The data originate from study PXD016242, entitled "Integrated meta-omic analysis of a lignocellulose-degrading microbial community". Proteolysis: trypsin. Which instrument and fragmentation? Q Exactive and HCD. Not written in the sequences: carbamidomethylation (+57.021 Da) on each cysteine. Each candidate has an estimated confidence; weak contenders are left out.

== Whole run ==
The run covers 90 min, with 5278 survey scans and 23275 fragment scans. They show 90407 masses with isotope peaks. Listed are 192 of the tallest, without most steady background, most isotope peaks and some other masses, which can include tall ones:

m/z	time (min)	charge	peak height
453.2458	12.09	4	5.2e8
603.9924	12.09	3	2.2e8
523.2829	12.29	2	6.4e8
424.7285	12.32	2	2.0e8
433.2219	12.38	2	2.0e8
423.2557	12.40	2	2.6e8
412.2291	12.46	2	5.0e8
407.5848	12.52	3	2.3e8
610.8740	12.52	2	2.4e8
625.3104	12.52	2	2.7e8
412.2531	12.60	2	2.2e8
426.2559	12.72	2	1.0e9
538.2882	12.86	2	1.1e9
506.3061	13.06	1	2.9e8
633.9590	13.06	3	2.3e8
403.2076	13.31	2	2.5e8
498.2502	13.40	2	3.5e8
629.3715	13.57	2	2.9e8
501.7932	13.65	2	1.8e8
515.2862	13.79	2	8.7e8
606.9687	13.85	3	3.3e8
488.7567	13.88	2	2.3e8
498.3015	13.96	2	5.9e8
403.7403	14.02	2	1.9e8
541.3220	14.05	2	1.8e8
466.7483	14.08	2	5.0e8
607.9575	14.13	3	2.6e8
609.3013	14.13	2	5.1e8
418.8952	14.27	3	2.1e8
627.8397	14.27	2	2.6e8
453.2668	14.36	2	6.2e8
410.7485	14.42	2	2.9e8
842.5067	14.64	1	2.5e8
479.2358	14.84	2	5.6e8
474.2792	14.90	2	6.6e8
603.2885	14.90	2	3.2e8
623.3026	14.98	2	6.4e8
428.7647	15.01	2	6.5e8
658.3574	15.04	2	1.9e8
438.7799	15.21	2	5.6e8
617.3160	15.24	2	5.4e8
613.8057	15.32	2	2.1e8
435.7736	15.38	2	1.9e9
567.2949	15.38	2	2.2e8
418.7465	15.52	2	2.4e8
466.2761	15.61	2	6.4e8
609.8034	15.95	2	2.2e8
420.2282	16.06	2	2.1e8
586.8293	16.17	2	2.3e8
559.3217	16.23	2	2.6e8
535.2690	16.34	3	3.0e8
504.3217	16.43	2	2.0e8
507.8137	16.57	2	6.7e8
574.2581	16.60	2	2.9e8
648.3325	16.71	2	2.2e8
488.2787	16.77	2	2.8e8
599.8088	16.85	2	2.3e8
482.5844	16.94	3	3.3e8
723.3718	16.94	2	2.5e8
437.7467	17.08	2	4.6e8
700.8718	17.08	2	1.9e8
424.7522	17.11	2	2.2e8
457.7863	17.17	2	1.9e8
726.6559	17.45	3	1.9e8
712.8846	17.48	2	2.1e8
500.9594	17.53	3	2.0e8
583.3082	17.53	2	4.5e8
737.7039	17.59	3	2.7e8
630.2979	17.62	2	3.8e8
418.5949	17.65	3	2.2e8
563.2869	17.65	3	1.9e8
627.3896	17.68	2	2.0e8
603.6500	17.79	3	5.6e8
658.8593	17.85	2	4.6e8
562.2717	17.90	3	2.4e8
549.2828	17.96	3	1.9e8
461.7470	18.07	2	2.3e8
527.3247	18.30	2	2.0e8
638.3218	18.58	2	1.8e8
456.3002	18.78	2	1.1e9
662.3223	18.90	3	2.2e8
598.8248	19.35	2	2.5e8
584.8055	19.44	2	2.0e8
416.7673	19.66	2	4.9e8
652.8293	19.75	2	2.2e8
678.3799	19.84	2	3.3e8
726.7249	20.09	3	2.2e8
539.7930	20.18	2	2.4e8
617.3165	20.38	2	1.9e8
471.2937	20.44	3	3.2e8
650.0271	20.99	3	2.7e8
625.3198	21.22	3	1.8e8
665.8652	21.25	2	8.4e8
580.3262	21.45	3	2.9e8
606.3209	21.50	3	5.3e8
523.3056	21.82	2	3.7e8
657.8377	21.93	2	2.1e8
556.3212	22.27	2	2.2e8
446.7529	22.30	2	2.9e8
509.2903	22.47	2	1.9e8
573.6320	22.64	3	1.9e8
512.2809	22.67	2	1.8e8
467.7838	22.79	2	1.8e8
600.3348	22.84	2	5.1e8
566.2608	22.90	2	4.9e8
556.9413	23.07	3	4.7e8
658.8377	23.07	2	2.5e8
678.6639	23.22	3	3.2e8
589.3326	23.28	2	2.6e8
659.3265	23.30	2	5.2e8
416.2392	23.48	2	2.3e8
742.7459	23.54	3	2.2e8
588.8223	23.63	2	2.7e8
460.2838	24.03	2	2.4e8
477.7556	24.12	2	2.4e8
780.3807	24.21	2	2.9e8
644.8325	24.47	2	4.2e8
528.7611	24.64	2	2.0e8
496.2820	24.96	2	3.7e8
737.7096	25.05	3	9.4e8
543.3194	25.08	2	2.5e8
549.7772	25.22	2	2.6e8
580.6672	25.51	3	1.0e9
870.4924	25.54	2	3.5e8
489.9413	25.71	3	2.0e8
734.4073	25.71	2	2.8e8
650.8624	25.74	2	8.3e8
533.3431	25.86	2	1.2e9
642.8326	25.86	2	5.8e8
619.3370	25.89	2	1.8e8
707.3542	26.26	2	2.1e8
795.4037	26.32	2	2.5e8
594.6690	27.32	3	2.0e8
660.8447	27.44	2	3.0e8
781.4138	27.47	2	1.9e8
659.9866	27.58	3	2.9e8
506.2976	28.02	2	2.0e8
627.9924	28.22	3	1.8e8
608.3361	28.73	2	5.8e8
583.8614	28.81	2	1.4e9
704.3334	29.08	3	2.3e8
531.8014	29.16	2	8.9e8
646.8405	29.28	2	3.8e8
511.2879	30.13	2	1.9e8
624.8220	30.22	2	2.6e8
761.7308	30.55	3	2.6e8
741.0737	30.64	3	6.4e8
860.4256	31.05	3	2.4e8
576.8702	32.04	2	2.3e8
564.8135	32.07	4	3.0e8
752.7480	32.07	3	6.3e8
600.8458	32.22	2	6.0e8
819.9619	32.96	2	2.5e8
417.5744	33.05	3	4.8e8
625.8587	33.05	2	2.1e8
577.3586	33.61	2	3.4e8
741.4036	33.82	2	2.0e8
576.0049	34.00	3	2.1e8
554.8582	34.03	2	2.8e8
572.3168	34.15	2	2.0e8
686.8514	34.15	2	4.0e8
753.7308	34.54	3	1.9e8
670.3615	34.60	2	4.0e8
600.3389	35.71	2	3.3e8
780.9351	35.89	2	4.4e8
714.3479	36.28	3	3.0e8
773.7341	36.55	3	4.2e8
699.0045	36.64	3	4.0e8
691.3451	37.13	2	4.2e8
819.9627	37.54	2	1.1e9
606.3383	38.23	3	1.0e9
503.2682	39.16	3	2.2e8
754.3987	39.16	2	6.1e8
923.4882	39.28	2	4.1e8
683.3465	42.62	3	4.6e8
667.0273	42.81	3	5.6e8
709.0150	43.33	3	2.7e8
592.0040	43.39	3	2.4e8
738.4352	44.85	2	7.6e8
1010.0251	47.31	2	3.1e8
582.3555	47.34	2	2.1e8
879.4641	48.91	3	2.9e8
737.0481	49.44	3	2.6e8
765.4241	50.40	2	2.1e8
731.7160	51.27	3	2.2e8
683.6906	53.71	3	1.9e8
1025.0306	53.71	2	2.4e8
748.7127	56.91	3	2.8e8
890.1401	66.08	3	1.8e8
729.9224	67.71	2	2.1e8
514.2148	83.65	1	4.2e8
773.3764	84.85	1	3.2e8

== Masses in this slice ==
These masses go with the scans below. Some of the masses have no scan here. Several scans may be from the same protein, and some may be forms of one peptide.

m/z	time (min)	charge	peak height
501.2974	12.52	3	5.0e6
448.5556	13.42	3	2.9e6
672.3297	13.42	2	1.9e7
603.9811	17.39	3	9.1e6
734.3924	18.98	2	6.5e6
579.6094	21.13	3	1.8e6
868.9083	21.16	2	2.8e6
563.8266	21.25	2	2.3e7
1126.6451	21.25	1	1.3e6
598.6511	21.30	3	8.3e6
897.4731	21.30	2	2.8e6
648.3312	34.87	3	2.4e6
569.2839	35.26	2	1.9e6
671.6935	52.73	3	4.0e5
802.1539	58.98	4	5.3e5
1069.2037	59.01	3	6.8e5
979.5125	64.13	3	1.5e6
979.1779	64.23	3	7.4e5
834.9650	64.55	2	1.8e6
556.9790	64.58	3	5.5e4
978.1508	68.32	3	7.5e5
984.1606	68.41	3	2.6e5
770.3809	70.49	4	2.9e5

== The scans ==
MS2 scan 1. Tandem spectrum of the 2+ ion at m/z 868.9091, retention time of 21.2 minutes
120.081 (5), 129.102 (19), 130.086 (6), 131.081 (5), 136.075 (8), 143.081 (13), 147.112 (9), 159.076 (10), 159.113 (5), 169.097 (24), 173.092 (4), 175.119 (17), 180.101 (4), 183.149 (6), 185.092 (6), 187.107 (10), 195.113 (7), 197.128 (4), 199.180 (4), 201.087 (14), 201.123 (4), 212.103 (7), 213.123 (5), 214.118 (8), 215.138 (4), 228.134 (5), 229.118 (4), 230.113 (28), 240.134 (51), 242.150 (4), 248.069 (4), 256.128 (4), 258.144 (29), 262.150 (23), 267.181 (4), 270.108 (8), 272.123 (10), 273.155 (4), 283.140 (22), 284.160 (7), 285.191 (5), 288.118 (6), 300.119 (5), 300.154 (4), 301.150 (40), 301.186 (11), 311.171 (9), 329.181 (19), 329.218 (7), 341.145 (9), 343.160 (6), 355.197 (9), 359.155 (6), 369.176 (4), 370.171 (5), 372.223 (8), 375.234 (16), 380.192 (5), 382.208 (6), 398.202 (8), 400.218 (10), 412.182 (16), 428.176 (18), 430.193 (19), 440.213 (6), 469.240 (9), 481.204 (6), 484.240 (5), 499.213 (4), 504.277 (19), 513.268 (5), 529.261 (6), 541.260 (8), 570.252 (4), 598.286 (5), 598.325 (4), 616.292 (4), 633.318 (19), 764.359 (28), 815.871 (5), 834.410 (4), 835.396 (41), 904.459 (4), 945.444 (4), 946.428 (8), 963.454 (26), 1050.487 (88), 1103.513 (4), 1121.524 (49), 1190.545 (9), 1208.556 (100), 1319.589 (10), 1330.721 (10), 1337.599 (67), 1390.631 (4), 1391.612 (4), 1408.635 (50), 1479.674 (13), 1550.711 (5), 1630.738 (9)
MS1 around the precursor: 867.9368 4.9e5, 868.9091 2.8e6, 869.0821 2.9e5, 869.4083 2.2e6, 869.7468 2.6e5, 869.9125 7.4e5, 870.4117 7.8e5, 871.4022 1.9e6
Identified fragments: 175.119: y1 +R; 262.150: y2 +S; 375.234: y3 +I; 504.277: y4 +E; 633.318: y5 +E; 764.359: y6 +M; 835.396: y7 +A; 963.454: y8 +Q; 1050.487: y9 +S; 1121.524: y10 +A; 1208.556: y11 +S; 1337.599: y12 +E; 1408.635: y13 +A; 1479.674: y14 +A; 1550.711: y15 +A; 187.107: b2 +VS; 258.144: b3 +A; 329.181: b4 +A; 400.218: b5 +A; 529.261: b6 +E; 616.292: b7 +S; 945.444: y8-H2O; 946.428: y8-NH3; 1103.513: y10-H2O; 1190.545: y11-H2O; 1319.589: y12-H2O; 1390.631: y13-H2O; 1391.612: y13-NH3; 169.097: b2-H2O; 240.134: b3-H2O; 311.171: b4-H2O; 382.208: b5-H2O; 598.286: b7-H2O; 159.113: a2; 301.186: a4; 372.223: a5; 131.081: int(SA-CO); 143.081: int(AA); 159.076: int(SA); 173.092: int(AE-CO); 201.087: int(AE); 201.123: int(IS); 212.103: int(SAA-H2O); 214.118: int(AAA); 230.113: int(SAA); 270.108: int(AES-H2O); 272.123: int(AAE); 288.118: int(AES); 301.150: int(SAAA); 343.160: int(AAAE); 359.155: int(AAES)
Ranking:
#1 VSAAAESASQAMEEISR (confident, 99%)

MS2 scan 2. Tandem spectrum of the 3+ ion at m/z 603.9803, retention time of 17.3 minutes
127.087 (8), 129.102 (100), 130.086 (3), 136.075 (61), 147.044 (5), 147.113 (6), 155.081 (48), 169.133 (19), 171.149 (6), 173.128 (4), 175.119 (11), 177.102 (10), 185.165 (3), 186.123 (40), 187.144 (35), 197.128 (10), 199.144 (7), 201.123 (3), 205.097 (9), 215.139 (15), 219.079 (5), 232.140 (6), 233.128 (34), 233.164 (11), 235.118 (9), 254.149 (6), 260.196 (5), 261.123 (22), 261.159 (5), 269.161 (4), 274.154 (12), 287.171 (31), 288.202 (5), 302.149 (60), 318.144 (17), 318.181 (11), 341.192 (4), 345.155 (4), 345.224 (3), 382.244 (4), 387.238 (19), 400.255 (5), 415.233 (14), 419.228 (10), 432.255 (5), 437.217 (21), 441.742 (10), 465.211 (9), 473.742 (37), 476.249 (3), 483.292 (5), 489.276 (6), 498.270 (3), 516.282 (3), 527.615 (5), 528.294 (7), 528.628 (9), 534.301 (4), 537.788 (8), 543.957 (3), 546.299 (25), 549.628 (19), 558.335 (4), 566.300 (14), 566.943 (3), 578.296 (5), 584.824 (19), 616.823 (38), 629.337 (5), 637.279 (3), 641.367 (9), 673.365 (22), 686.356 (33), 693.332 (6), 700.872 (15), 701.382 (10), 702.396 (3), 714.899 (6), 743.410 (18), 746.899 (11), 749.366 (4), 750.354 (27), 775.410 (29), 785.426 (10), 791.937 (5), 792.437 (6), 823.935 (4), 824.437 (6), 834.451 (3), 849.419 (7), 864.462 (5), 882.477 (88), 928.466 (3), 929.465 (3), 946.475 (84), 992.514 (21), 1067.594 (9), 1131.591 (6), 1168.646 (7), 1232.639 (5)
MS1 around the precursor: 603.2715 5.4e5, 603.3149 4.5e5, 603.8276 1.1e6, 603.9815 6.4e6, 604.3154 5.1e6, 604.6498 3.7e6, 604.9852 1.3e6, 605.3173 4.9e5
Identified fragments: 175.119: y1 +R; 232.140: y2 +G; 345.224: y3 +L; 432.255: y4 +S; 489.276: y5 +G; 546.299: y6 +G; 693.332: y7 +M[Oxidation]; 750.354: y8 +G; 849.419: y9 +V; 946.475: y10 +P; 473.742: y10++; 537.788: y11++ +K; 1131.591: y12 +G; 566.300: y12++; 1232.639: y13 +T; 616.823: y13++; 673.365: y14++ +I; 746.899: y15++ +F; 498.270: y15+++; 775.410: y16++ +G; 823.935: y17++ +P; 549.628: y17+++; 261.123: b2 +YP; 318.144: b3 +G; 465.211: b4 +F; 578.296: b5 +I; 864.462: b8 +TGK; 415.233: y4-NH3; 629.337: y7-CH4SO; 686.356: y8-CH4SO; 785.426: y9-CH4SO; 882.477: y10-CH4SO; 928.466: y10-H2O; 441.742: y10-CH4SO++; 1067.594: y12-CH4SO; 534.301: y12-CH4SO++; 1168.646: y13-CH4SO; 584.824: y13-CH4SO++; 641.367: y14-CH4SO++; 714.899: y15-CH4SO++; 743.410: y16-CH4SO++; 791.937: y17-CH4SO++; 233.128: a2; 437.217: a4; 254.149: int(PVG); 269.161: int(TGK-H2O); 287.171: int(TGK); 302.149: int(PGF); 318.181: int(GFI); 382.244: int(GKPV); 400.255: int(ITGK); 419.228: int(GFIT); 516.282: int(PGFIT); 136.075: imm(Y); 792.437: y17-CH4SO++ isotope; 824.437: y17++ isotope; 929.465: y10-H2O isotope
Ranking:
#1 YPGFITGKPVGM[Oxidation]GGSLGR (confident, 99%)

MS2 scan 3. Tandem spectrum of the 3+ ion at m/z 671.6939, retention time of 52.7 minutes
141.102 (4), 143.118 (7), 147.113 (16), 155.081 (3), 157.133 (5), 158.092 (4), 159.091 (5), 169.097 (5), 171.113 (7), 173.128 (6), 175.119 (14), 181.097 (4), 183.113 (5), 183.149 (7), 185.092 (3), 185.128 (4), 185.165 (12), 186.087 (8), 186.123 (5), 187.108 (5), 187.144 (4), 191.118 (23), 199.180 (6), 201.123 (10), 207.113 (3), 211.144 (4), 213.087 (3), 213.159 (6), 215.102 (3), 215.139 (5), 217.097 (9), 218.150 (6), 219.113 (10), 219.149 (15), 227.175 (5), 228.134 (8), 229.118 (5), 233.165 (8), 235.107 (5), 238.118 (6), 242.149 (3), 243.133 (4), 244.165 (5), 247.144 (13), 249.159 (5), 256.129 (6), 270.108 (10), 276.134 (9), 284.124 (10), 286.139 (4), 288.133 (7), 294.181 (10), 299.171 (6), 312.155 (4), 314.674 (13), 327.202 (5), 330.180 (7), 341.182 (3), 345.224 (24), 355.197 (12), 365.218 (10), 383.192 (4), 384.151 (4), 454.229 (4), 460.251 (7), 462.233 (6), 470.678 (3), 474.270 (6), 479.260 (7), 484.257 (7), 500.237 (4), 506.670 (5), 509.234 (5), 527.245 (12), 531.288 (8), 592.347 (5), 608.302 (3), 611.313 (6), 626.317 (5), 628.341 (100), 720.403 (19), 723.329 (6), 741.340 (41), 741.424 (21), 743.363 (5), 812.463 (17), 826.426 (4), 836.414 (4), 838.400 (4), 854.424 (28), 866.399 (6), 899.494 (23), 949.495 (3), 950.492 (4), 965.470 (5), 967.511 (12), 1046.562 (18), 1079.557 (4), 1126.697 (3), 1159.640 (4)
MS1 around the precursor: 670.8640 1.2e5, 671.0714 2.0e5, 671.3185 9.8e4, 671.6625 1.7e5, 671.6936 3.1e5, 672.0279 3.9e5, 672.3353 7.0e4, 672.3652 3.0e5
Identified fragments: 175.119: y1 +R; 345.224: y3 +VA; 460.251: y4 +D; 531.288: y5 +A; 628.341: y6 +P; 314.674: y6++; 741.424: y7 +L; 812.463: y8 +A; 899.494: y9 +S; 1046.562: y10 +F; 1159.640: y11 +L; 185.092: b2 +PS; 256.129: b3 +A; 355.197: b4 +V; 527.245: b6 +GD; 626.317: b7 +V; 741.340: b8 +D; 854.424: b9 +I; 967.511: b10 +L; 158.092: y1-NH3; 611.313: y6-NH3; 238.118: b3-H2O; 509.234: b6-H2O; 608.302: b7-H2O; 723.329: b8-H2O; 836.414: b9-H2O; 949.495: b10-H2O; 228.134: a3; 327.202: a4; 826.426: a9; 141.102: int(PA-CO); 143.118: int(AV-CO); 157.133: int(AL-CO); 169.097: int(PA); 171.113: int(AV); 183.149: int(LP-CO); 185.128: int(AL); 187.108: int(DV-CO); 199.180: int(IL-CO); 201.123: int(DI-CO); 207.113: int(FS-CO); 211.144: int(LP); 215.102: int(DV); 217.097: int(FS-H2O); 227.175: int(IL); 229.118: int(DI); 235.107: int(FS); 284.124: int(PAD); 286.139: int(ADV); 383.192: int(PADV); 454.229: int(PADVA)
Ranking:
#1 PSAVGDVDILFSALPADVAR (confident, 99%)

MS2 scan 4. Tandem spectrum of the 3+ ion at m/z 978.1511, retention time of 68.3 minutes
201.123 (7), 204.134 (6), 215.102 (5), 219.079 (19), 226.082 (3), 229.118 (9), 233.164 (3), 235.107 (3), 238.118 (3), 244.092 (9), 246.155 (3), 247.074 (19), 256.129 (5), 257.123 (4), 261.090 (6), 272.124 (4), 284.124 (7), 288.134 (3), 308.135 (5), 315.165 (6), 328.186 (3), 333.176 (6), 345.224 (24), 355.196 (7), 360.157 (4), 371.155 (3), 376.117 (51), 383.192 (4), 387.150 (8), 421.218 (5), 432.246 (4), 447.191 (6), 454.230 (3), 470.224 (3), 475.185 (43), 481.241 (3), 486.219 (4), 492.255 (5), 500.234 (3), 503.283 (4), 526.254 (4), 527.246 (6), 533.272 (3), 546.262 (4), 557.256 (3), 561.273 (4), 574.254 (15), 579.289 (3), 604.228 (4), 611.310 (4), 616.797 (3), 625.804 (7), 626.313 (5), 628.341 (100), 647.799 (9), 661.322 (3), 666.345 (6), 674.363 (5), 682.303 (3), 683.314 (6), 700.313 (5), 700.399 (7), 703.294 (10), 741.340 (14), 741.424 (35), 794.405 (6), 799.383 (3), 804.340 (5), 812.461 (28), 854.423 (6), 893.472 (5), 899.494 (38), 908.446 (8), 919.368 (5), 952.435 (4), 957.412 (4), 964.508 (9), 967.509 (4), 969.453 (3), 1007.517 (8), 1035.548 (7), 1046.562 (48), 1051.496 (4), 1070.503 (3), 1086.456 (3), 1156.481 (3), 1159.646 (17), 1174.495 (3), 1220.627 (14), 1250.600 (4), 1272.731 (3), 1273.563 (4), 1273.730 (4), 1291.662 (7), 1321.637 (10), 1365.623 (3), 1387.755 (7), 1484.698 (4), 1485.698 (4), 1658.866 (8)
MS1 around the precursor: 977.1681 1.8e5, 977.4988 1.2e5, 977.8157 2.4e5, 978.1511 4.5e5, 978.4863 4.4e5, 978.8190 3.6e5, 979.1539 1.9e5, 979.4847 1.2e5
Identified fragments: 246.155: y2 +AR; 345.224: y3 +V; 628.341: y6 +PAD; 741.424: y7 +L; 812.461: y8 +A; 899.494: y9 +S; 1046.562: y10 +F; 1159.646: y11 +L; 1272.731: y12 +I; 1387.755: y13 +D; 1658.866: y16 +GDV; 247.074: b2 +DM; 376.117: b3 +E; 475.185: b4 +V; 574.254: b5 +V; 703.294: b6 +E; 804.340: b7 +T; 919.368: b8 +D; 1174.495: b11 +PSA; 1273.563: b12 +V; 611.310: y6-NH3; 1156.481: b11-H2O; 219.079: a2; 447.191: a4; 546.262: a5; 201.123: int(EV-CO); 215.102: int(DV); 229.118: int(EV); 235.107: int(FS); 238.118: int(PSA-H2O); 256.129: int(PSA); 261.090: int(ME); 272.124: int(VGD); 284.124: int(PAD); 315.165: int(SAVG); 328.186: int(EVV); 355.196: int(PSAV); 360.157: int(MEV); 371.155: int(DPSA); 383.192: int(PADV); 387.150: int(GDVD); 454.230: int(PADVA); 527.246: int(PSAVGD); 1273.730: y12 isotope
Ranking:
#1 DMEVVETDPSAVGDVDILFSALPADVAR at M+1 (confident, 99%)

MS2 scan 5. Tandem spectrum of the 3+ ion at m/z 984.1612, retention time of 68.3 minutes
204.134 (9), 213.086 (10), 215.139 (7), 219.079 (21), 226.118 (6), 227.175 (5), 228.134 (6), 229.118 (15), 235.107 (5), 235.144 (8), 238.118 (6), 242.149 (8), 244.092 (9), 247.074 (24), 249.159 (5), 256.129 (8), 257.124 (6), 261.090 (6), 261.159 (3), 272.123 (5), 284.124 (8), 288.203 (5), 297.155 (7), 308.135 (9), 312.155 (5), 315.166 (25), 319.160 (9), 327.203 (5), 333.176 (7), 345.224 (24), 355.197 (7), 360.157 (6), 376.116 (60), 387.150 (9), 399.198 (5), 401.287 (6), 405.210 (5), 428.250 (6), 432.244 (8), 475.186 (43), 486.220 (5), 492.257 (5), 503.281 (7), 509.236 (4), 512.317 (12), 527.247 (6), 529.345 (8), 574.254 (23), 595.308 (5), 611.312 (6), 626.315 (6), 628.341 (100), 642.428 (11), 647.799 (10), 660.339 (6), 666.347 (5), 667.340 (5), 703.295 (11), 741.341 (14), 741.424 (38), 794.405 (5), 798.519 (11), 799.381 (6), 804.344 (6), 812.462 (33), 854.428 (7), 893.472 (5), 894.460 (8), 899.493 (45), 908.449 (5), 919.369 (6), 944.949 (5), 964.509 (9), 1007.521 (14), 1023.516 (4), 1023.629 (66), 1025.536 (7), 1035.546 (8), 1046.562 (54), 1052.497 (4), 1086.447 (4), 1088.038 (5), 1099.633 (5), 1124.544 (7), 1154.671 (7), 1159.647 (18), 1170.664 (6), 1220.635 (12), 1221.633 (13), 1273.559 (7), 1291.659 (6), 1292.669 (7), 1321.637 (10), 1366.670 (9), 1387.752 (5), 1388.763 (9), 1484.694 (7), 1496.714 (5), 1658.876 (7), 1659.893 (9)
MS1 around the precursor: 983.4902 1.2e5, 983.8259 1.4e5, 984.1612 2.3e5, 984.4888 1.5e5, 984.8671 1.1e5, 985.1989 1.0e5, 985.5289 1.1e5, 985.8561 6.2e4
Identified fragments: 345.224: y3 +VAR; 628.341: y6 +PAD; 741.424: y7 +L; 812.462: y8 +A; 899.493: y9 +S; 1046.562: y10 +F; 1159.647: y11 +L; 1387.752: y13 +DI; 1658.876: y16 +GDV; 247.074: b2 +DM; 376.116: b3 +E; 475.186: b4 +V; 574.254: b5 +V; 703.295: b6 +E; 804.344: b7 +T; 919.369: b8 +D; 611.312: y6-NH3; 219.079: a2; 227.175: int(IL); 228.134: int(AVG); 229.118: int(EV); 235.107: int(FS); 261.090: int(ME); 261.159: int(LF); 272.123: int(P[Oxidation]SA); 284.124: int(PAD); 315.166: int(SAVG); 360.157: int(MEV); 387.150: int(DP[Oxidation]SA); 1388.763: y13 isotope; 1659.893: y16 isotope
Ranking:
#1 DMEVVETDP[Oxidation]SAVGDVDILFSALPADVAR at M+3 (fairly confident, 90%)

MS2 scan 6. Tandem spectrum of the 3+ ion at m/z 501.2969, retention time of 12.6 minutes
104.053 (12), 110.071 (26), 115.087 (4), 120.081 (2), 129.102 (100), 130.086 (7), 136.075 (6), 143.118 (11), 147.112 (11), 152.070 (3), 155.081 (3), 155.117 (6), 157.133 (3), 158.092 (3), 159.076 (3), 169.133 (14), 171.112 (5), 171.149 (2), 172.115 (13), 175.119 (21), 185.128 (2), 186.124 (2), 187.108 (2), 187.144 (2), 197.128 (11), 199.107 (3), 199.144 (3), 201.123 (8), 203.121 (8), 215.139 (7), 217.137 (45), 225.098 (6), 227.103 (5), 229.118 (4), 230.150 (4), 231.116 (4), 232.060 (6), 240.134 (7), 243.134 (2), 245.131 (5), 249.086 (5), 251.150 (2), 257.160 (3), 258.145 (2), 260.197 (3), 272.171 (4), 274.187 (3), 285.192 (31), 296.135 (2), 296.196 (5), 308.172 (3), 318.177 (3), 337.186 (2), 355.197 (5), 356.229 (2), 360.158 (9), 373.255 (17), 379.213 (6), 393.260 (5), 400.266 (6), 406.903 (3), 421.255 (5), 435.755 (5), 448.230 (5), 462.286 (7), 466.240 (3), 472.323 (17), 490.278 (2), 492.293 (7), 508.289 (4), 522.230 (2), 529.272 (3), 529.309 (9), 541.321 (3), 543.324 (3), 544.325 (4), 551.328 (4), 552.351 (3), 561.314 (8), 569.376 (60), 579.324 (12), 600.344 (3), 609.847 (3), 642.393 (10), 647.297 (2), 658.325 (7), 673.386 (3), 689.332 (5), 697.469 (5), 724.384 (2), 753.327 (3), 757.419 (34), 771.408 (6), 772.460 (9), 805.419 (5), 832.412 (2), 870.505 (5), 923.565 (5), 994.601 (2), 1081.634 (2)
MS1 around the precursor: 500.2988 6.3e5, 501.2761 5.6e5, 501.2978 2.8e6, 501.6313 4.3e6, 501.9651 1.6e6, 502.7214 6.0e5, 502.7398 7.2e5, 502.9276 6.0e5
Identified fragments: 175.119: y1 +R; 274.187: y2 +V; 373.255: y3 +V; 472.323: y4 +V; 569.376: y5 +P; 285.192: y5++; 697.469: y6 +K; 923.565: y8 +PE; 462.286: y8++; 994.601: y9 +A; 1081.634: y10 +S; 541.321: y10++; 609.847: y11++ +H; 406.903: y11+++; 171.112: b2 +LG; 421.255: b4 +LH; 508.289: b5 +S; 579.324: b6 +A; 805.419: b8 +PE; 158.092: y1-NH3; 257.160: y2-NH3; 356.229: y3-NH3; 552.351: y5-NH3; 490.278: b5-H2O; 561.314: b6-H2O; 143.118: a2; 393.260: a4; 551.328: a6; 296.135: int(HSA); 296.196: int(PVV); 308.172: int(GLH); 337.186: int(PEK-H2O); 355.197: int(PEK); 110.071: imm(H)
Ranking:
#1 LGLHSAPEKPVVVR (fairly confident, 90%)

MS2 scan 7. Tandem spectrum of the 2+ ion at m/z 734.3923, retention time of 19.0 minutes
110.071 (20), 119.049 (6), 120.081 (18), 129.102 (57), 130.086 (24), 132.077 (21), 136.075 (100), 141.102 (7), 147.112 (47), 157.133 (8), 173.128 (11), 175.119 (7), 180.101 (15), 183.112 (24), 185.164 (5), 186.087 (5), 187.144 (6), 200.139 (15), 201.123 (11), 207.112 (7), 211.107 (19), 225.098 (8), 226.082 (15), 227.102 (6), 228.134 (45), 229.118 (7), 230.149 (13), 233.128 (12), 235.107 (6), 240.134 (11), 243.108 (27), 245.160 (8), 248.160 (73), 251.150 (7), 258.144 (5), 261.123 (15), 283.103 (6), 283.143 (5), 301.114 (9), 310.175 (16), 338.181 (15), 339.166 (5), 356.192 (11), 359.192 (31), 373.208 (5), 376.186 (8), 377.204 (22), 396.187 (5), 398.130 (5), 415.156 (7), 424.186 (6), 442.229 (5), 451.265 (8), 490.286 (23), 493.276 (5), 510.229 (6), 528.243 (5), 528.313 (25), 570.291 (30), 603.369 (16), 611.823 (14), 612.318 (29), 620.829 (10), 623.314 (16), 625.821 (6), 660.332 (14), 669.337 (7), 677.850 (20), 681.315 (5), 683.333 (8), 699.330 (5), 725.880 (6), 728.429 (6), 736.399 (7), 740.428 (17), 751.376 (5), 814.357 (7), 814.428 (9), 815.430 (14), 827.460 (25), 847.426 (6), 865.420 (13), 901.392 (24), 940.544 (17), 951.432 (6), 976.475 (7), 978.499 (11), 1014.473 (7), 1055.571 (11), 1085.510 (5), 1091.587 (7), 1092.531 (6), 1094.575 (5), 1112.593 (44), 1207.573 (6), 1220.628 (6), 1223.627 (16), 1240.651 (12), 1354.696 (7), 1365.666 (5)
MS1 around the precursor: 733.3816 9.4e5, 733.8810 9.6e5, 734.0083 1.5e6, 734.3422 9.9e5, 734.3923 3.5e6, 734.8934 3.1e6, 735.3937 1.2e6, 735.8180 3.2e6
Identified fragments: 147.112: y1 +K; 248.160: y2 +T; 377.204: y3 +E; 490.286: y4 +I; 603.369: y5 +L; 740.428: y6 +H; 827.460: y7 +S; 940.544: y8 +L; 1055.571: y9 +D; 1112.593: y10 +G; 1240.651: y11 +Q; 620.829: y11++; 1354.696: y12 +N; 677.850: y12++; 228.134: b2 +IN; 356.192: b3 +Q; 528.243: b5 +GD; 865.420: b8 +LSH; 978.499: b9 +L; 1091.587: b10 +I; 1220.628: b11 +E; 129.102: y1-H2O; 130.086: y1-NH3; 230.149: y2-H2O; 359.192: y3-H2O; 1094.575: y10-H2O; 1223.627: y11-NH3; 611.823: y11-H2O++; 612.318: y11-NH3++; 669.337: y12-NH3++; 211.107: b2-NH3; 338.181: b3-H2O; 339.166: b3-NH3; 396.187: b4-NH3; 510.229: b5-H2O; 623.314: b6-H2O; 200.139: a2; 725.880: prec-NH3++; 173.128: int(LS-CO); 183.112: int(LS-H2O); 186.087: int(QG); 201.123: int(LS); 225.098: int(SH); 229.118: int(DL); 243.108: int(NQ); 251.150: int(HL); 301.114: int(QGD); 415.156: int(NQGD); 451.265: int(LSHL); 493.276: int(HLIE); 110.071: imm(H)
Ranking:
#1 INQGDLSHLIETK (confident, 99%)
Likely interfering peptide: EKEYNSSIYAISDEPYYK (3+, m/z 733.68): 258.144: b2; 310.175: y2; 570.291: y4; 699.330: y5; 814.357: y6; 901.392: y7; 1014.473: y8; 1085.510: y9

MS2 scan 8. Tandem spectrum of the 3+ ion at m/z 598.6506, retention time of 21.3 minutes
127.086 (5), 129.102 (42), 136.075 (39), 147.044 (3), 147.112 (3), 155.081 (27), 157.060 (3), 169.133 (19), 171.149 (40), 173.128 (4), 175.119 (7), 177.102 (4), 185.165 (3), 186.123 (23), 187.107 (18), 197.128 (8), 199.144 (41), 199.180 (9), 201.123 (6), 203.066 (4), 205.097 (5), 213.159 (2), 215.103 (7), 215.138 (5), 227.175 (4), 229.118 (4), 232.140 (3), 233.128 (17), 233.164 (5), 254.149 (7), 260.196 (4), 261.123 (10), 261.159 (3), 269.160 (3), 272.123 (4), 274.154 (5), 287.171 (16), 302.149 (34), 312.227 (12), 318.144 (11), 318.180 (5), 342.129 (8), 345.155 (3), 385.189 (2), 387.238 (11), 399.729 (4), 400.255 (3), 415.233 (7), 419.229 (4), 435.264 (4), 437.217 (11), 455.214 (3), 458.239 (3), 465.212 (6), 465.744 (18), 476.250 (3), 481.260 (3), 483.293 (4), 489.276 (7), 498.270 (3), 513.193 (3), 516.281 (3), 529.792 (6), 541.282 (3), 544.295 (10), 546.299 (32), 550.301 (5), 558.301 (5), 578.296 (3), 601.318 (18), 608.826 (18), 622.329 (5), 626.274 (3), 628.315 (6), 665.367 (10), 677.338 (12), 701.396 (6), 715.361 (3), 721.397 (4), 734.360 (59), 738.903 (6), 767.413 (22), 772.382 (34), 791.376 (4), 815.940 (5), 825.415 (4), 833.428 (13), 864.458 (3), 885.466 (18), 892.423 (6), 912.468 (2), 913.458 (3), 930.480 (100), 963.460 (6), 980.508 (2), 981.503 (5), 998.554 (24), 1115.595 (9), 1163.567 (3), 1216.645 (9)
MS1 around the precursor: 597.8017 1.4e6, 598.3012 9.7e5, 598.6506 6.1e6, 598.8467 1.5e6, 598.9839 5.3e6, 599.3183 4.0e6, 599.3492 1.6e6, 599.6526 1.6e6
Relative to scan 2, the neutral mass is about 15.99 Da lighter. Recurring here: scan 2's b3, b4, b5, b8, y1, y2, y5 and y6. Moved by the same mass, divided by the ion's charge: that scan's y7 to 677.338, y8 to 734.360, y9 to 833.428, y10 to 930.480, y10++ to 465.744.
Identified fragments: 175.119: y1 +R; 232.140: y2 +G; 489.276: y5 +GSL; 546.299: y6 +G; 677.338: y7 +M; 734.360: y8 +G; 833.428: y9 +V; 930.480: y10 +P; 465.744: y10++; 529.792: y11++ +K; 1115.595: y12 +G; 558.301: y12++; 1216.645: y13 +T; 608.826: y13++; 665.367: y14++ +I; 738.903: y15++ +F; 767.413: y16++ +G; 815.940: y17++ +P; 544.295: y17+++; 261.123: b2 +YP; 318.144: b3 +G; 465.212: b4 +F; 578.296: b5 +I; 864.458: b8 +TGK; 481.260: b9++ +P; 415.233: y4-NH3; 912.468: y10-H2O; 913.458: y10-NH3; 550.301: b11-H2O++; 233.128: a2; 437.217: a4; 127.086: int(PG-CO); 155.081: int(PG); 169.133: int(PV-CO); 173.128: int(SL-CO); 177.102: int(GF-CO); 186.123: int(GK); 197.128: int(PV); 201.123: int(SL); 205.097: int(GF); 215.138: int(IT); 233.164: int(FI-CO); 254.149: int(PVG); 261.159: int(FI); 269.160: int(TGK-H2O); 287.171: int(TGK); 302.149: int(PGF); 318.180: int(GFI); 385.189: int(PVGM); 400.255: int(ITGK); 419.229: int(GFIT); 516.281: int(PGFIT); 136.075: imm(Y)
Ranking:
#1 YPGFITGKPVGMGGSLGR (confident, 99%)

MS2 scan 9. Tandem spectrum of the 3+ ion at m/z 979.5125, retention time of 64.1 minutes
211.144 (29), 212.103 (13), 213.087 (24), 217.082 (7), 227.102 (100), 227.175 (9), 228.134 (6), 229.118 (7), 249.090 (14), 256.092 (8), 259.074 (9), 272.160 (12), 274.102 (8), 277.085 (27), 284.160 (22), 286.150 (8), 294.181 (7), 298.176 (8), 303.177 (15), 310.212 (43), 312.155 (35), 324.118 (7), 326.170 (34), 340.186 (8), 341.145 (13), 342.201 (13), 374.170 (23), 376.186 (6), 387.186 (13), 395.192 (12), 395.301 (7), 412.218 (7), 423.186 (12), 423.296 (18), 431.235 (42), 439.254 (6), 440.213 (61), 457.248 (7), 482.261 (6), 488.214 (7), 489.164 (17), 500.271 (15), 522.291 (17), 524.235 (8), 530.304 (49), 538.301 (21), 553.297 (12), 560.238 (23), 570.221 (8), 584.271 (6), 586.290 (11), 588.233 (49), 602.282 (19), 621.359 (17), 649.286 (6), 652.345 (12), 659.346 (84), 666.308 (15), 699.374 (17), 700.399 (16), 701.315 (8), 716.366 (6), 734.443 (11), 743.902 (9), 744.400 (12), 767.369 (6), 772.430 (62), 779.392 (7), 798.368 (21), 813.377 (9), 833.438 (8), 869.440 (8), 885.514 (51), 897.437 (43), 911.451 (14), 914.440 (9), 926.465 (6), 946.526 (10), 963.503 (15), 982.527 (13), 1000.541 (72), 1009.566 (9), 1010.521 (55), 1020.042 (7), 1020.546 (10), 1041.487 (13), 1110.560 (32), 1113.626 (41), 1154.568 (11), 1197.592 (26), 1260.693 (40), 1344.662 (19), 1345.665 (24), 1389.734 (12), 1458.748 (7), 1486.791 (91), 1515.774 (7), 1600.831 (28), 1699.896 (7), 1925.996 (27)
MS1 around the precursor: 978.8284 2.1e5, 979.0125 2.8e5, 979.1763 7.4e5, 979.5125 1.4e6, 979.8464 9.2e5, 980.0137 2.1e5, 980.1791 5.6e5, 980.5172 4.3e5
Identified fragments: 303.177: y2 +QR; 431.235: y3 +Q; 530.304: y4 +V; 659.346: y5 +E; 772.430: y6 +I; 885.514: y7 +L; 1000.541: y8 +D; 1113.626: y9 +L; 1260.693: y10 +F; 1389.734: y11 +E; 1486.791: y12 +P; 743.902: y12++; 1600.831: y13 +N; 1699.896: y14 +V; 1925.996: y16 +PE; 963.503: y16++; 1020.042: y17++ +I; 277.085: b2 +M[Oxidation]E; 489.164: b4 +PD; 588.233: b5 +V; 798.368: b7 +PL; 897.437: b8 +V; 1010.521: b9 +I; 286.150: y2-NH3; 982.527: y8-H2O; 213.087: b2-CH4SO; 259.074: b2-H2O; 524.235: b5-CH4SO; 570.221: b5-H2O; 833.438: b8-CH4SO; 946.526: b9-CH4SO; 249.090: a2; 560.238: a5; 869.440: a8; 211.144: int(PL); 212.103: int(NP); 227.102: int(EP); 227.175: int(LI); 228.134: int(VQ); 229.118: int(EV); 310.212: int(VPL); 312.155: int(PDV); 326.170: int(PEV); 340.186: int(IPE); 341.145: int(NPE); 342.201: int(LDL); 374.170: int(PEF); 376.186: int(FLD); 423.296: int(PLVI); 439.254: int(VIPE); 440.213: int(PEVN); 488.214: int(NPEF); 522.291: int(PDVPL); 602.282: int(PEFLD); 621.359: int(PDVPLV); 666.308: int(PEVNPE); 744.400: y12++ isotope; 1020.546: y17++ isotope
Ranking:
#1 M[Oxidation]EPDVPLVIPEVNPEFLDLIEVQQR at M+1 (confident, 99%)

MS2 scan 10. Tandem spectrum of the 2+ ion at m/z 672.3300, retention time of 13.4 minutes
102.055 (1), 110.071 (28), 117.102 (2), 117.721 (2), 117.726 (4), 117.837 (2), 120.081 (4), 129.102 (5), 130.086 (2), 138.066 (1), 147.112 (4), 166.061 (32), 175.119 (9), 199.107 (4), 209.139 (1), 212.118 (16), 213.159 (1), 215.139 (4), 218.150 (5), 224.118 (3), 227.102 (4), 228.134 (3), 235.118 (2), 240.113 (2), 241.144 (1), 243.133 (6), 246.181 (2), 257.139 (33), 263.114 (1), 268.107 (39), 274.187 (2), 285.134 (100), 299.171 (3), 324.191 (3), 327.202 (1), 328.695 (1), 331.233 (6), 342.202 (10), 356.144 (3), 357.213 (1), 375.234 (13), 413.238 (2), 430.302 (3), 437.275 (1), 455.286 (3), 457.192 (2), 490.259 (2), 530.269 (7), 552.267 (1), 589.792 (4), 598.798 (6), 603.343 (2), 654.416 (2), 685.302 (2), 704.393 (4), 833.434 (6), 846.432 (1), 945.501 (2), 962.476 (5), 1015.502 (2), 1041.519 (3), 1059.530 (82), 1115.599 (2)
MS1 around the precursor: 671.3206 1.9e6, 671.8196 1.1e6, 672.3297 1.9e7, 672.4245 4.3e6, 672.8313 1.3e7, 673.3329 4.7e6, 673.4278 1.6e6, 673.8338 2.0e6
Identified fragments: 175.119: y1 +R; 274.187: y2 +V; 375.234: y3 +T; 490.259: y4 +D; 603.343: y5 +I; 704.393: y6 +T; 833.434: y7 +E; 962.476: y8 +E; 1059.530: y9 +P; 530.269: y9++; 598.798: y10++ +H; 285.134: b2 +FH; 1041.519: y9-H2O; 589.792: y10-H2O++; 257.139: a2; 199.107: int(PE-CO); 215.139: int(TI); 227.102: int(PE); 235.118: int(HP); 356.144: int(PEE); 457.192: int(PEET); 685.302: int(PEETID); 102.055: imm(E); 110.071: imm(H); 120.081: imm(F)
Ranking:
#1 FHPEETIDTVR (confident, 99%)
Likely interfering peptide: VQAVVDELRGEK (2+, m/z 671.87): 147.112: y1; 228.134: b2; 299.171: b3; 846.432: y7; 945.501: y8; 1115.599: y10

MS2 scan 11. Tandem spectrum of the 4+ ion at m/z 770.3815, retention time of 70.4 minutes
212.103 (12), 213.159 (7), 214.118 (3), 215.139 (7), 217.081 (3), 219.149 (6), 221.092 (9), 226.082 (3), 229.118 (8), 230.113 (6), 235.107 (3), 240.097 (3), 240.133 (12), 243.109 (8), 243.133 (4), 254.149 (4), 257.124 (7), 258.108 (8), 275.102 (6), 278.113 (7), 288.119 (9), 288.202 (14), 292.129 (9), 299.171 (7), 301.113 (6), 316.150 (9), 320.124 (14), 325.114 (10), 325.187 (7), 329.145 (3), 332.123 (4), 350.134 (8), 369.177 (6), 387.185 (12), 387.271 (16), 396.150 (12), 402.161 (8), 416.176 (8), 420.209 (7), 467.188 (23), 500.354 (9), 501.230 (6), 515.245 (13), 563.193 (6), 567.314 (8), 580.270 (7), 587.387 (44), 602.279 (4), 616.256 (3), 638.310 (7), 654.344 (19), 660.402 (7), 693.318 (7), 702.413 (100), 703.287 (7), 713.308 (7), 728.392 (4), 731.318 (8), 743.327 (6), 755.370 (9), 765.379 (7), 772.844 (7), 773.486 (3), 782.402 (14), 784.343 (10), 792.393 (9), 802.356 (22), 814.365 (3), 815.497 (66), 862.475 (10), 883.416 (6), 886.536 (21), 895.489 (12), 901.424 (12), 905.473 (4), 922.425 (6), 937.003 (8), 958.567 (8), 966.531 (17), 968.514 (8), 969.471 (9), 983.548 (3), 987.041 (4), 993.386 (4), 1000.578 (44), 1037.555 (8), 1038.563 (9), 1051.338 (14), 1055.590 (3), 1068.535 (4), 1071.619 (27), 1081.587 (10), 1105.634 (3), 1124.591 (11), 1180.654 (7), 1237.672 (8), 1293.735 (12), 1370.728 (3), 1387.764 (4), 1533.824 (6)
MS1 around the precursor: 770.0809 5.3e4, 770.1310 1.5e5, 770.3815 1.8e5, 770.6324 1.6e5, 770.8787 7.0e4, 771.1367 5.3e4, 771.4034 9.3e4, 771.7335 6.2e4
Identified fragments: 288.202: y2 +LR; 387.271: y3 +V; 500.354: y4 +I; 587.387: y5 +S; 702.413: y6 +D; 815.497: y7 +I; 886.536: y8 +A; 1000.578: y9 +N; 1071.619: y10 +A; 1533.824: y14; 387.185: b4; 515.245: b5 +Q; 602.279: b6 +S; 731.318: b7 +E; 802.356: b8 +A; 901.424: b9 +V; 983.548: y9-NH3; 240.133: b3-H2O; 369.177: b4-H2O; 713.308: b7-H2O; 784.343: b8-H2O; 883.416: b9-H2O; 212.103: int(QT-H2O); 213.159: int(IV); 214.118: int(VN); 217.081: int(SE); 229.118: int(DI); 230.113: int(QT); 235.107: int(FS); 240.097: int(EQ-H2O); 243.109: int(NQ); 257.124: int(ANA); 258.108: int(EQ); 288.119: int(SAE); 299.171: int(IAN); 301.113: int(DNA); 316.150: int(SDI); 329.145: int(AEQ); 332.123: int(FSD-H2O); 350.134: int(FSD); 402.161: int(TDNA); 416.176: int(SAEQ)
Ranking:
#1 VSAEQSEAVNQTDNAFSDIANAIDSIVLR at M+1 (confident, 98%)

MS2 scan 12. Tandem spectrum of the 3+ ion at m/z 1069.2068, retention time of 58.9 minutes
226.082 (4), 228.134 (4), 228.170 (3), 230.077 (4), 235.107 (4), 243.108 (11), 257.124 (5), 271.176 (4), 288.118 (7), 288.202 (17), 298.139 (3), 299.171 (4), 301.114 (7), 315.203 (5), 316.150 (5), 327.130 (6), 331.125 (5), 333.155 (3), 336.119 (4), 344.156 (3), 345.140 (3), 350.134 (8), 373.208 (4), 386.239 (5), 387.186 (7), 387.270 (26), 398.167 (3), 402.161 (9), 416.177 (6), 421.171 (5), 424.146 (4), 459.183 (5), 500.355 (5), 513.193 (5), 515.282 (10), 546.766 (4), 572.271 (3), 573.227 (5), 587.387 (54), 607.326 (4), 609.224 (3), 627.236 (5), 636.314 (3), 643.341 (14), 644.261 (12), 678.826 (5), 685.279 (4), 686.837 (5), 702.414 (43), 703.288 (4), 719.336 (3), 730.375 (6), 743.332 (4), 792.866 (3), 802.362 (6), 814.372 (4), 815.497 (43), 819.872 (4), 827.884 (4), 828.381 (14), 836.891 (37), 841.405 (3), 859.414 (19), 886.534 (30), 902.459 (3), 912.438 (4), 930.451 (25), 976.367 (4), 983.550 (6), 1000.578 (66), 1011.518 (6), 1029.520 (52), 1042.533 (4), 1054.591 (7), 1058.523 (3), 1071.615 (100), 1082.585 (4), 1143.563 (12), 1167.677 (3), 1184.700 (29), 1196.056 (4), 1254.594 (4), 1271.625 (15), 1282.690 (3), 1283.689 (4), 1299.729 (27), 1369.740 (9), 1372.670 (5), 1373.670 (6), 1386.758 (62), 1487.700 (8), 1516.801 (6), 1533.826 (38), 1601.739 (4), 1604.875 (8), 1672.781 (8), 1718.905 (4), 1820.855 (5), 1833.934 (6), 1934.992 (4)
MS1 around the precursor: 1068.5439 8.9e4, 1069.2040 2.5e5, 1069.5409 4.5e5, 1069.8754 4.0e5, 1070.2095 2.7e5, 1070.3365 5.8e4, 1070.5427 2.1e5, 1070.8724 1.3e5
Identified fragments: 288.202: y2 +LR; 387.270: y3 +V; 500.355: y4 +I; 587.387: y5 +S; 702.414: y6 +D; 815.497: y7 +I; 886.534: y8 +A; 1000.578: y9 +N; 1071.615: y10 +A; 1184.700: y11 +I; 1299.729: y12 +D; 1386.758: y13 +S; 1533.826: y14 +F; 1604.875: y15 +A; 1718.905: y16 +N; 1833.934: y17 +D; 1934.992: y18 +T; 228.170: b2 +KV; 315.203: b3 +S; 386.239: b4 +A; 515.282: b5 +E; 643.341: b6 +Q; 730.375: b7 +S; 859.414: b8 +E; 930.451: b9 +A; 1029.520: b10 +V; 1143.563: b11 +N; 1271.625: b12 +Q; 636.314: b12++; 1372.670: b13 +T; 686.837: b13++; 1487.700: b14 +D; 1601.739: b15 +N; 1672.781: b16 +A; 836.891: b16++; 1196.056: b23++; 271.176: y2-NH3; 983.550: y9-NH3; 1054.591: y10-NH3; 1167.677: y11-NH3; 1282.690: y12-NH3; 1369.740: y13-NH3; 1516.801: y14-NH3; 841.405: b8-H2O; 912.438: b9-H2O; 1011.518: b10-H2O; 1254.594: b12-NH3; 792.866: b15-NH3++; 827.884: b16-H2O++; 828.381: b16-NH3++; 902.459: a9; 230.077: int(DN); 235.107: int(FS); 243.108: int(NQ); 257.124: int(ANA); 288.118: int(SAE); 298.139: int(SDI-H2O); 299.171: int(IAN); 301.114: int(DNA); 316.150: int(SDI); 327.130: int(EQS-H2O); 331.125: int(TDN); 333.155: int(NAF); 344.156: int(NQT); 345.140: int(EQS); 350.134: int(FSD); 387.186: int(VSAE); 402.161: int(TDNA); 416.177: int(SAEQ); 421.171: int(AFSD); 459.183: int(NQTD); 1283.689: y12-NH3 isotope; 1373.670: b13 isotope
Ranking:
#1 KVSAEQSEAVNQTDNAFSDIANAIDSIVLR (confident, 99%)

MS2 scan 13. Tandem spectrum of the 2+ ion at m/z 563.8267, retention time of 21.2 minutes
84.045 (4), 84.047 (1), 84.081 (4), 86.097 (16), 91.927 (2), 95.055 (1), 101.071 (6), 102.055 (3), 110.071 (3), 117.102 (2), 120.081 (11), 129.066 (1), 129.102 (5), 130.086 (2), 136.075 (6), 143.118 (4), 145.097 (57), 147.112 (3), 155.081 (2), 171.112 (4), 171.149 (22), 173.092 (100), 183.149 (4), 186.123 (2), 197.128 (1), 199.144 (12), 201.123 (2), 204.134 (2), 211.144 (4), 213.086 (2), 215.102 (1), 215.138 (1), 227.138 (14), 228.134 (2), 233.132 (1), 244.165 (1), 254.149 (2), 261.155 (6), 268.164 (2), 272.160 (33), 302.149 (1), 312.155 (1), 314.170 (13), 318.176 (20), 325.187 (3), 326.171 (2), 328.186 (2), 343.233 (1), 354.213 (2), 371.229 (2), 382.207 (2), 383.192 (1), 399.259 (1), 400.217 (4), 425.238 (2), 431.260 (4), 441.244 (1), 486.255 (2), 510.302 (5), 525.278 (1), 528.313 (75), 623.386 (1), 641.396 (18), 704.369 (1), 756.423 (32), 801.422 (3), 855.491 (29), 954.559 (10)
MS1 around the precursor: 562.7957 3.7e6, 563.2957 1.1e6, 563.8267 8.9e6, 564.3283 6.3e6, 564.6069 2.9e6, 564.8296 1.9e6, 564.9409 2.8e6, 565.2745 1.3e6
Identified fragments: 147.112: y1 +K; 204.134: y2 +G; 261.155: y3 +G; 318.176: y4 +G; 431.260: y5 +L; 528.313: y6 +P; 641.396: y7 +I; 756.423: y8 +D; 855.491: y9 +V; 954.559: y10 +V; 173.092: b2 +TA; 272.160: b3 +V; 371.229: b4 +V; 486.255: b5 +D; 129.102: y1-H2O; 130.086: y1-NH3; 186.123: y2-H2O; 155.081: b2-H2O; 254.149: b3-H2O; 145.097: a2; 244.165: a3; 343.233: a4; 143.118: int(AV-CO); 171.112: int(AV); 171.149: int(VV-CO); 183.149: int(IP-CO); 199.144: int(VV); 211.144: int(IP); 215.102: int(VD); 228.134: int(LGG); 268.164: int(PLG); 314.170: int(VVD); 325.187: int(PLGG); 326.171: int(DIP); 328.186: int(VDI); 382.207: int(PLGGG); 425.238: int(VDIP); 84.081: imm(K-NH3); 86.097: imm(L/I)
Ranking:
#1 TAVVDIPLGGGK (confident, 99%)

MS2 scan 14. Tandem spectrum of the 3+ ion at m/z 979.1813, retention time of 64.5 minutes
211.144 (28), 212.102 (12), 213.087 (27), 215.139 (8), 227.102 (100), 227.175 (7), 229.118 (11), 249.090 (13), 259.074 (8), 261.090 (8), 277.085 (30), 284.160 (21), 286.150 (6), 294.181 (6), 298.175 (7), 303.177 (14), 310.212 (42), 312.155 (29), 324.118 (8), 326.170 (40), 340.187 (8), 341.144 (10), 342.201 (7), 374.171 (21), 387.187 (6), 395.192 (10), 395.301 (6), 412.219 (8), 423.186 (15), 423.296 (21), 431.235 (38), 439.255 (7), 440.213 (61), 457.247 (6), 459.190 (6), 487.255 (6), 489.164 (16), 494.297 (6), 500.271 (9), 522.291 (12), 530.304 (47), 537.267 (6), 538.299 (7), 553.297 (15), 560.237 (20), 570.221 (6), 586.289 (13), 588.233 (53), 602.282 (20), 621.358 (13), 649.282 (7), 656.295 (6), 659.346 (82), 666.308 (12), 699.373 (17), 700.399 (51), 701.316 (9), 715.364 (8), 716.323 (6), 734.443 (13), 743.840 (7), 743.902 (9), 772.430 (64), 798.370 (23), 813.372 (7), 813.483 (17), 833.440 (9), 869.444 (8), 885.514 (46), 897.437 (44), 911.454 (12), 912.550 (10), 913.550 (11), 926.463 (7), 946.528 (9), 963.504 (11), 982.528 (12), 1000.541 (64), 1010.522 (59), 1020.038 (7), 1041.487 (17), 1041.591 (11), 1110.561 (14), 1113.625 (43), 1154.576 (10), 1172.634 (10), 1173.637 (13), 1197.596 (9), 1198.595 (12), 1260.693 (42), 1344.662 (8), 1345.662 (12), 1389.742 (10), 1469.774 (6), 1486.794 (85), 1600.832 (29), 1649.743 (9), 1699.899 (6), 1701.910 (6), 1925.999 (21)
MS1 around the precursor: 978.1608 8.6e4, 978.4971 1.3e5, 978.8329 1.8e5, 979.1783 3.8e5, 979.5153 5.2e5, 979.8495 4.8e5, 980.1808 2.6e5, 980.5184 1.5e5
Identified fragments: 303.177: y2 +QR; 431.235: y3 +Q; 530.304: y4 +V; 659.346: y5 +E; 772.430: y6 +I; 885.514: y7 +L; 1000.541: y8 +D; 1113.625: y9 +L; 1260.693: y10 +F; 1389.742: y11 +E; 1486.794: y12 +P; 743.902: y12++; 1600.832: y13 +N; 1699.899: y14 +V; 1925.999: y16 +PE; 963.504: y16++; 1020.038: y17++ +I; 277.085: b2 +M[Oxidation]E; 489.164: b4 +PD; 588.233: b5 +V; 798.370: b7 +PL; 897.437: b8 +V; 1010.522: b9 +I; 286.150: y2-NH3; 982.528: y8-H2O; 1469.774: y12-NH3; 213.087: b2-CH4SO; 259.074: b2-H2O; 570.221: b5-H2O; 833.440: b8-CH4SO; 946.528: b9-CH4SO; 249.090: a2; 560.237: a5; 869.444: a8; 211.144: int(PL); 212.102: int(NP); 227.102: int(EP); 227.175: int(LI); 229.118: int(EV); 310.212: int(VPL); 312.155: int(PDV); 326.170: int(PEV); 340.187: int(IPE); 341.144: int(NPE); 342.201: int(LDL); 374.171: int(PEF); 423.296: int(PLVI); 439.255: int(VIPE); 440.213: int(PEVN); 487.255: int(PEFL); 522.291: int(PDVPL); 537.267: int(PEVNP); 602.282: int(PEFLD); 621.358: int(PDVPLV); 666.308: int(PEVNPE); 715.364: int(PEFLDL)
Ranking:
#1 M[Oxidation]EPDVPLVIPEVNPEFLDLIEVQQR (fairly confident, 90%)

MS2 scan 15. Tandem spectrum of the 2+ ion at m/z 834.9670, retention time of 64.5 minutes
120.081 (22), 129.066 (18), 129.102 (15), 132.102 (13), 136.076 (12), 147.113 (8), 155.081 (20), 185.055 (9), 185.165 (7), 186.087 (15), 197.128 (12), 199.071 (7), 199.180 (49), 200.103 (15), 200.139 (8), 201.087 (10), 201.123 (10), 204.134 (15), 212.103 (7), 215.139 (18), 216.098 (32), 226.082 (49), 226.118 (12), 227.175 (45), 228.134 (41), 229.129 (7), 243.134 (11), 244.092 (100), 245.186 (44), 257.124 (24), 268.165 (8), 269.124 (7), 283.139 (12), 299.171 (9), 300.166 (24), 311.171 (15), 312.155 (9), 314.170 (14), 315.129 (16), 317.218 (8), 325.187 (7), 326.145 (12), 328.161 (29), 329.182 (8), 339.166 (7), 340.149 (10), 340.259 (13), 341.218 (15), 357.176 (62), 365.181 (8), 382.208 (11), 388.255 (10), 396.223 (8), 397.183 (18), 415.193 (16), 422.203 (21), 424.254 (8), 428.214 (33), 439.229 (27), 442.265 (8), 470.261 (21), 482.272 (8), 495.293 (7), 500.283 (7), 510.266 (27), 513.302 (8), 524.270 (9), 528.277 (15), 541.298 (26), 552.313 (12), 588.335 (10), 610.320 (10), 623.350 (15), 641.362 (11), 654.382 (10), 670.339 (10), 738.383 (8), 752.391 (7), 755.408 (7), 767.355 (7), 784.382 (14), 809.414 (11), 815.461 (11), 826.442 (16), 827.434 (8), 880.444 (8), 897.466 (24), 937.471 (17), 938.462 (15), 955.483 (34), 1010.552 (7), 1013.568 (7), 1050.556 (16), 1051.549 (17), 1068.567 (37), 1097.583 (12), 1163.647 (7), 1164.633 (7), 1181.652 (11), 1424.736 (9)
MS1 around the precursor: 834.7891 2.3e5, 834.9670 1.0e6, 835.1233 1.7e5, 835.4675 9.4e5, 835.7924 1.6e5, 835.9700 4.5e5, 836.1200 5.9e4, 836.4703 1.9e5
Identified fragments: 132.102: y1 +L; 245.186: y2 +I; 129.066: b2 +GA; 200.103: b3 +A; 257.124: b4 +G; 328.161: b5 +A; 415.193: b6 +S; 528.277: b7 +I; 641.362: b8 +L; 755.408: b9 +N; 826.442: b10 +A; 955.483: b11 +E; 1068.567: b12 +L; 1181.652: b13 +I; 1424.736: b15 +NE; 227.175: y2-H2O; 470.261: y4-H2O; 1010.552: y9-H2O; 397.183: b6-H2O; 510.266: b7-H2O; 623.350: b8-H2O; 738.383: b9-NH3; 809.414: b10-NH3; 937.471: b11-H2O; 938.462: b11-NH3; 1050.556: b12-H2O; 1051.549: b12-NH3; 1163.647: b13-H2O; 1164.633: b13-NH3; 229.129: a4; 300.166: a5; 500.283: a7; 216.098: int(GAS); 299.171: int(LNA); 314.170: int(AEL); 315.129: int(NAE); 329.182: int(GASI); 339.166: int(INE-H2O); 341.218: int(ILN); 357.176: int(INE); 428.214: int(LNAE)
Ranking:
#1 GAAGASILNAELINEIL (fairly confident, 90%)

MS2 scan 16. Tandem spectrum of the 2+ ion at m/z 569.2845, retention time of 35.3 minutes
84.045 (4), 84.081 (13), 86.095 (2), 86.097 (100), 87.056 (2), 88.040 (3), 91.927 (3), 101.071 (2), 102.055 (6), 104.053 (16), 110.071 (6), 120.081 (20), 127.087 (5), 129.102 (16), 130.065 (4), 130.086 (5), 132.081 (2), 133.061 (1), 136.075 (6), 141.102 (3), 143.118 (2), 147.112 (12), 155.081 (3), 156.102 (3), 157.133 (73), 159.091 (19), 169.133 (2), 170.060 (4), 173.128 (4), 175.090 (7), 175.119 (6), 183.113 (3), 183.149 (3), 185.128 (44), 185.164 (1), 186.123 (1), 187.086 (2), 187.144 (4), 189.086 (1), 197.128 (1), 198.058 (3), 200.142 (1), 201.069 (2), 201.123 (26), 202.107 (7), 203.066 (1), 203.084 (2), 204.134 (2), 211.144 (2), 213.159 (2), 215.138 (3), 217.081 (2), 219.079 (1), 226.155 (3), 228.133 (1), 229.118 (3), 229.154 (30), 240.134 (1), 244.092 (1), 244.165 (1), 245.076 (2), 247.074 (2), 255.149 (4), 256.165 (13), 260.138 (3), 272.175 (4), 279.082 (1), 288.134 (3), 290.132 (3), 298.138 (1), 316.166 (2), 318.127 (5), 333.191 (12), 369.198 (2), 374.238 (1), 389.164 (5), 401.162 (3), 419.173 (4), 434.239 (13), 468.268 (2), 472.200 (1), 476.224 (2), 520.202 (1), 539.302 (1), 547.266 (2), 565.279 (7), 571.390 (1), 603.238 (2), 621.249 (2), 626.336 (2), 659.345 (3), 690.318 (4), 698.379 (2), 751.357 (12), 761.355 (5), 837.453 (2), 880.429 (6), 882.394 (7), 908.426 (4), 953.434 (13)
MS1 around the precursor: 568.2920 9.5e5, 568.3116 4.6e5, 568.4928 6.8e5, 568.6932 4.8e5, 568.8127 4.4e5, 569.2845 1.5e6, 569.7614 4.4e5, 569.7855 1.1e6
Identified fragments: 147.112: y1 +K; 333.191: y2 +W; 434.239: y3 +T; 565.279: y4 +M; 751.357: y5 +W; 882.394: y6 +M; 953.434: y7 +A; 185.128: b2 +AL; 256.165: b3 +A; 129.102: y1-H2O; 130.086: y1-NH3; 316.166: y2-NH3; 547.266: y4-H2O; 369.198: b4-H2O; 157.133: a2; 175.090: int(AM-CO); 203.084: int(AM); 260.138: int(TW-CO); 288.134: int(TW); 290.132: int(MW-CO); 318.127: int(MW); 389.164: int(AMW); 401.162: int(WMT-H2O); 419.173: int(WMT); 520.202: int(AMWM); 84.081: imm(K-NH3); 86.097: imm(L/I); 104.053: imm(M); 159.091: imm(W)
Ranking:
#1 ALAMWMTWK (confident, 99%)

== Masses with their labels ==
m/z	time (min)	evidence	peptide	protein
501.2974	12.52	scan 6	LGLHSAPEKPVVVR	asd
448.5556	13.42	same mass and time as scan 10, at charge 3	FHPEETIDTVR	gdhA
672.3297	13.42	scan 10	FHPEETIDTVR	gdhA
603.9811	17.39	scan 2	YPGFITGKPVGM[Oxidation]GGSLGR	gdhA
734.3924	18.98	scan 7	INQGDLSHLIETK	Methyl-accepting chemotaxis sensory transducer (A3DIT3)
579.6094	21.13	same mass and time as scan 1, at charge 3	VSAAAESASQAMEEISR	Methyl-accepting chemotaxis sensory transducer (A3DIT3)
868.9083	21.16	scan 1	VSAAAESASQAMEEISR	Methyl-accepting chemotaxis sensory transducer (A3DIT3)
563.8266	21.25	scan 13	TAVVDIPLGGGK	gdhA
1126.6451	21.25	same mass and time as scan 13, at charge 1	TAVVDIPLGGGK	gdhA
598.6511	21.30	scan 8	YPGFITGKPVGMGGSLGR	gdhA
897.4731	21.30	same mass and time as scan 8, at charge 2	YPGFITGKPVGMGGSLGR	gdhA
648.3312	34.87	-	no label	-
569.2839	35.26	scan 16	ALAMWMTWK	gdhA
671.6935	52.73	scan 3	PSAVGDVDILFSALPADVAR	asd
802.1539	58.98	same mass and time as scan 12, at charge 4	KVSAEQSEAVNQTDNAFSDIANAIDSIVLR	Methyl-accepting chemotaxis sensory transducer (A3DIT3)
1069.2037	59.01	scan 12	KVSAEQSEAVNQTDNAFSDIANAIDSIVLR	Methyl-accepting chemotaxis sensory transducer (A3DIT3)
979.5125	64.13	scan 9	M[Oxidation]EPDVPLVIPEVNPEFLDLIEVQQR at M+1	asd
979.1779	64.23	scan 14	M[Oxidation]EPDVPLVIPEVNPEFLDLIEVQQR	asd
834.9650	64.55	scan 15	GAAGASILNAELINEIL	asd
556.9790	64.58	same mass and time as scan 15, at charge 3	GAAGASILNAELINEIL	asd
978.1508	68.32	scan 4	DMEVVETDPSAVGDVDILFSALPADVAR at M+1	asd
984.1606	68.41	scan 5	DMEVVETDP[Oxidation]SAVGDVDILFSALPADVAR at M+3	asd
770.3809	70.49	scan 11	VSAEQSEAVNQTDNAFSDIANAIDSIVLR at M+1	Methyl-accepting chemotaxis sensory transducer (A3DIT3)

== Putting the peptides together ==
- Scans 1, 7, 11 and 12: 4 peptides of Methyl-accepting chemotaxis sensory transducer (Cthe_2663, A3DIT3, Acetivibrio thermocellus). These scans cover residues 76-88, 128-144 and 312-341 of its 418 residues.
- Scans 2, 8, 10, 13 and 16: 4 peptides of Glutamate dehydrogenase (gdhA, L7VIT7, Thermoclostridium stercorarium). These scans cover residues 76-107 and 170-187 of its 422 residues.
- Scans 3, 4, 5, 6, 9, 14 and 15: 5 peptides of Aspartate-semialdehyde dehydrogenase (asd, O26890, Methanothermobacter thermautotrophicus). These scans cover residues 61-88, 109-133, 271-284 and 331-347 of its 347 residues.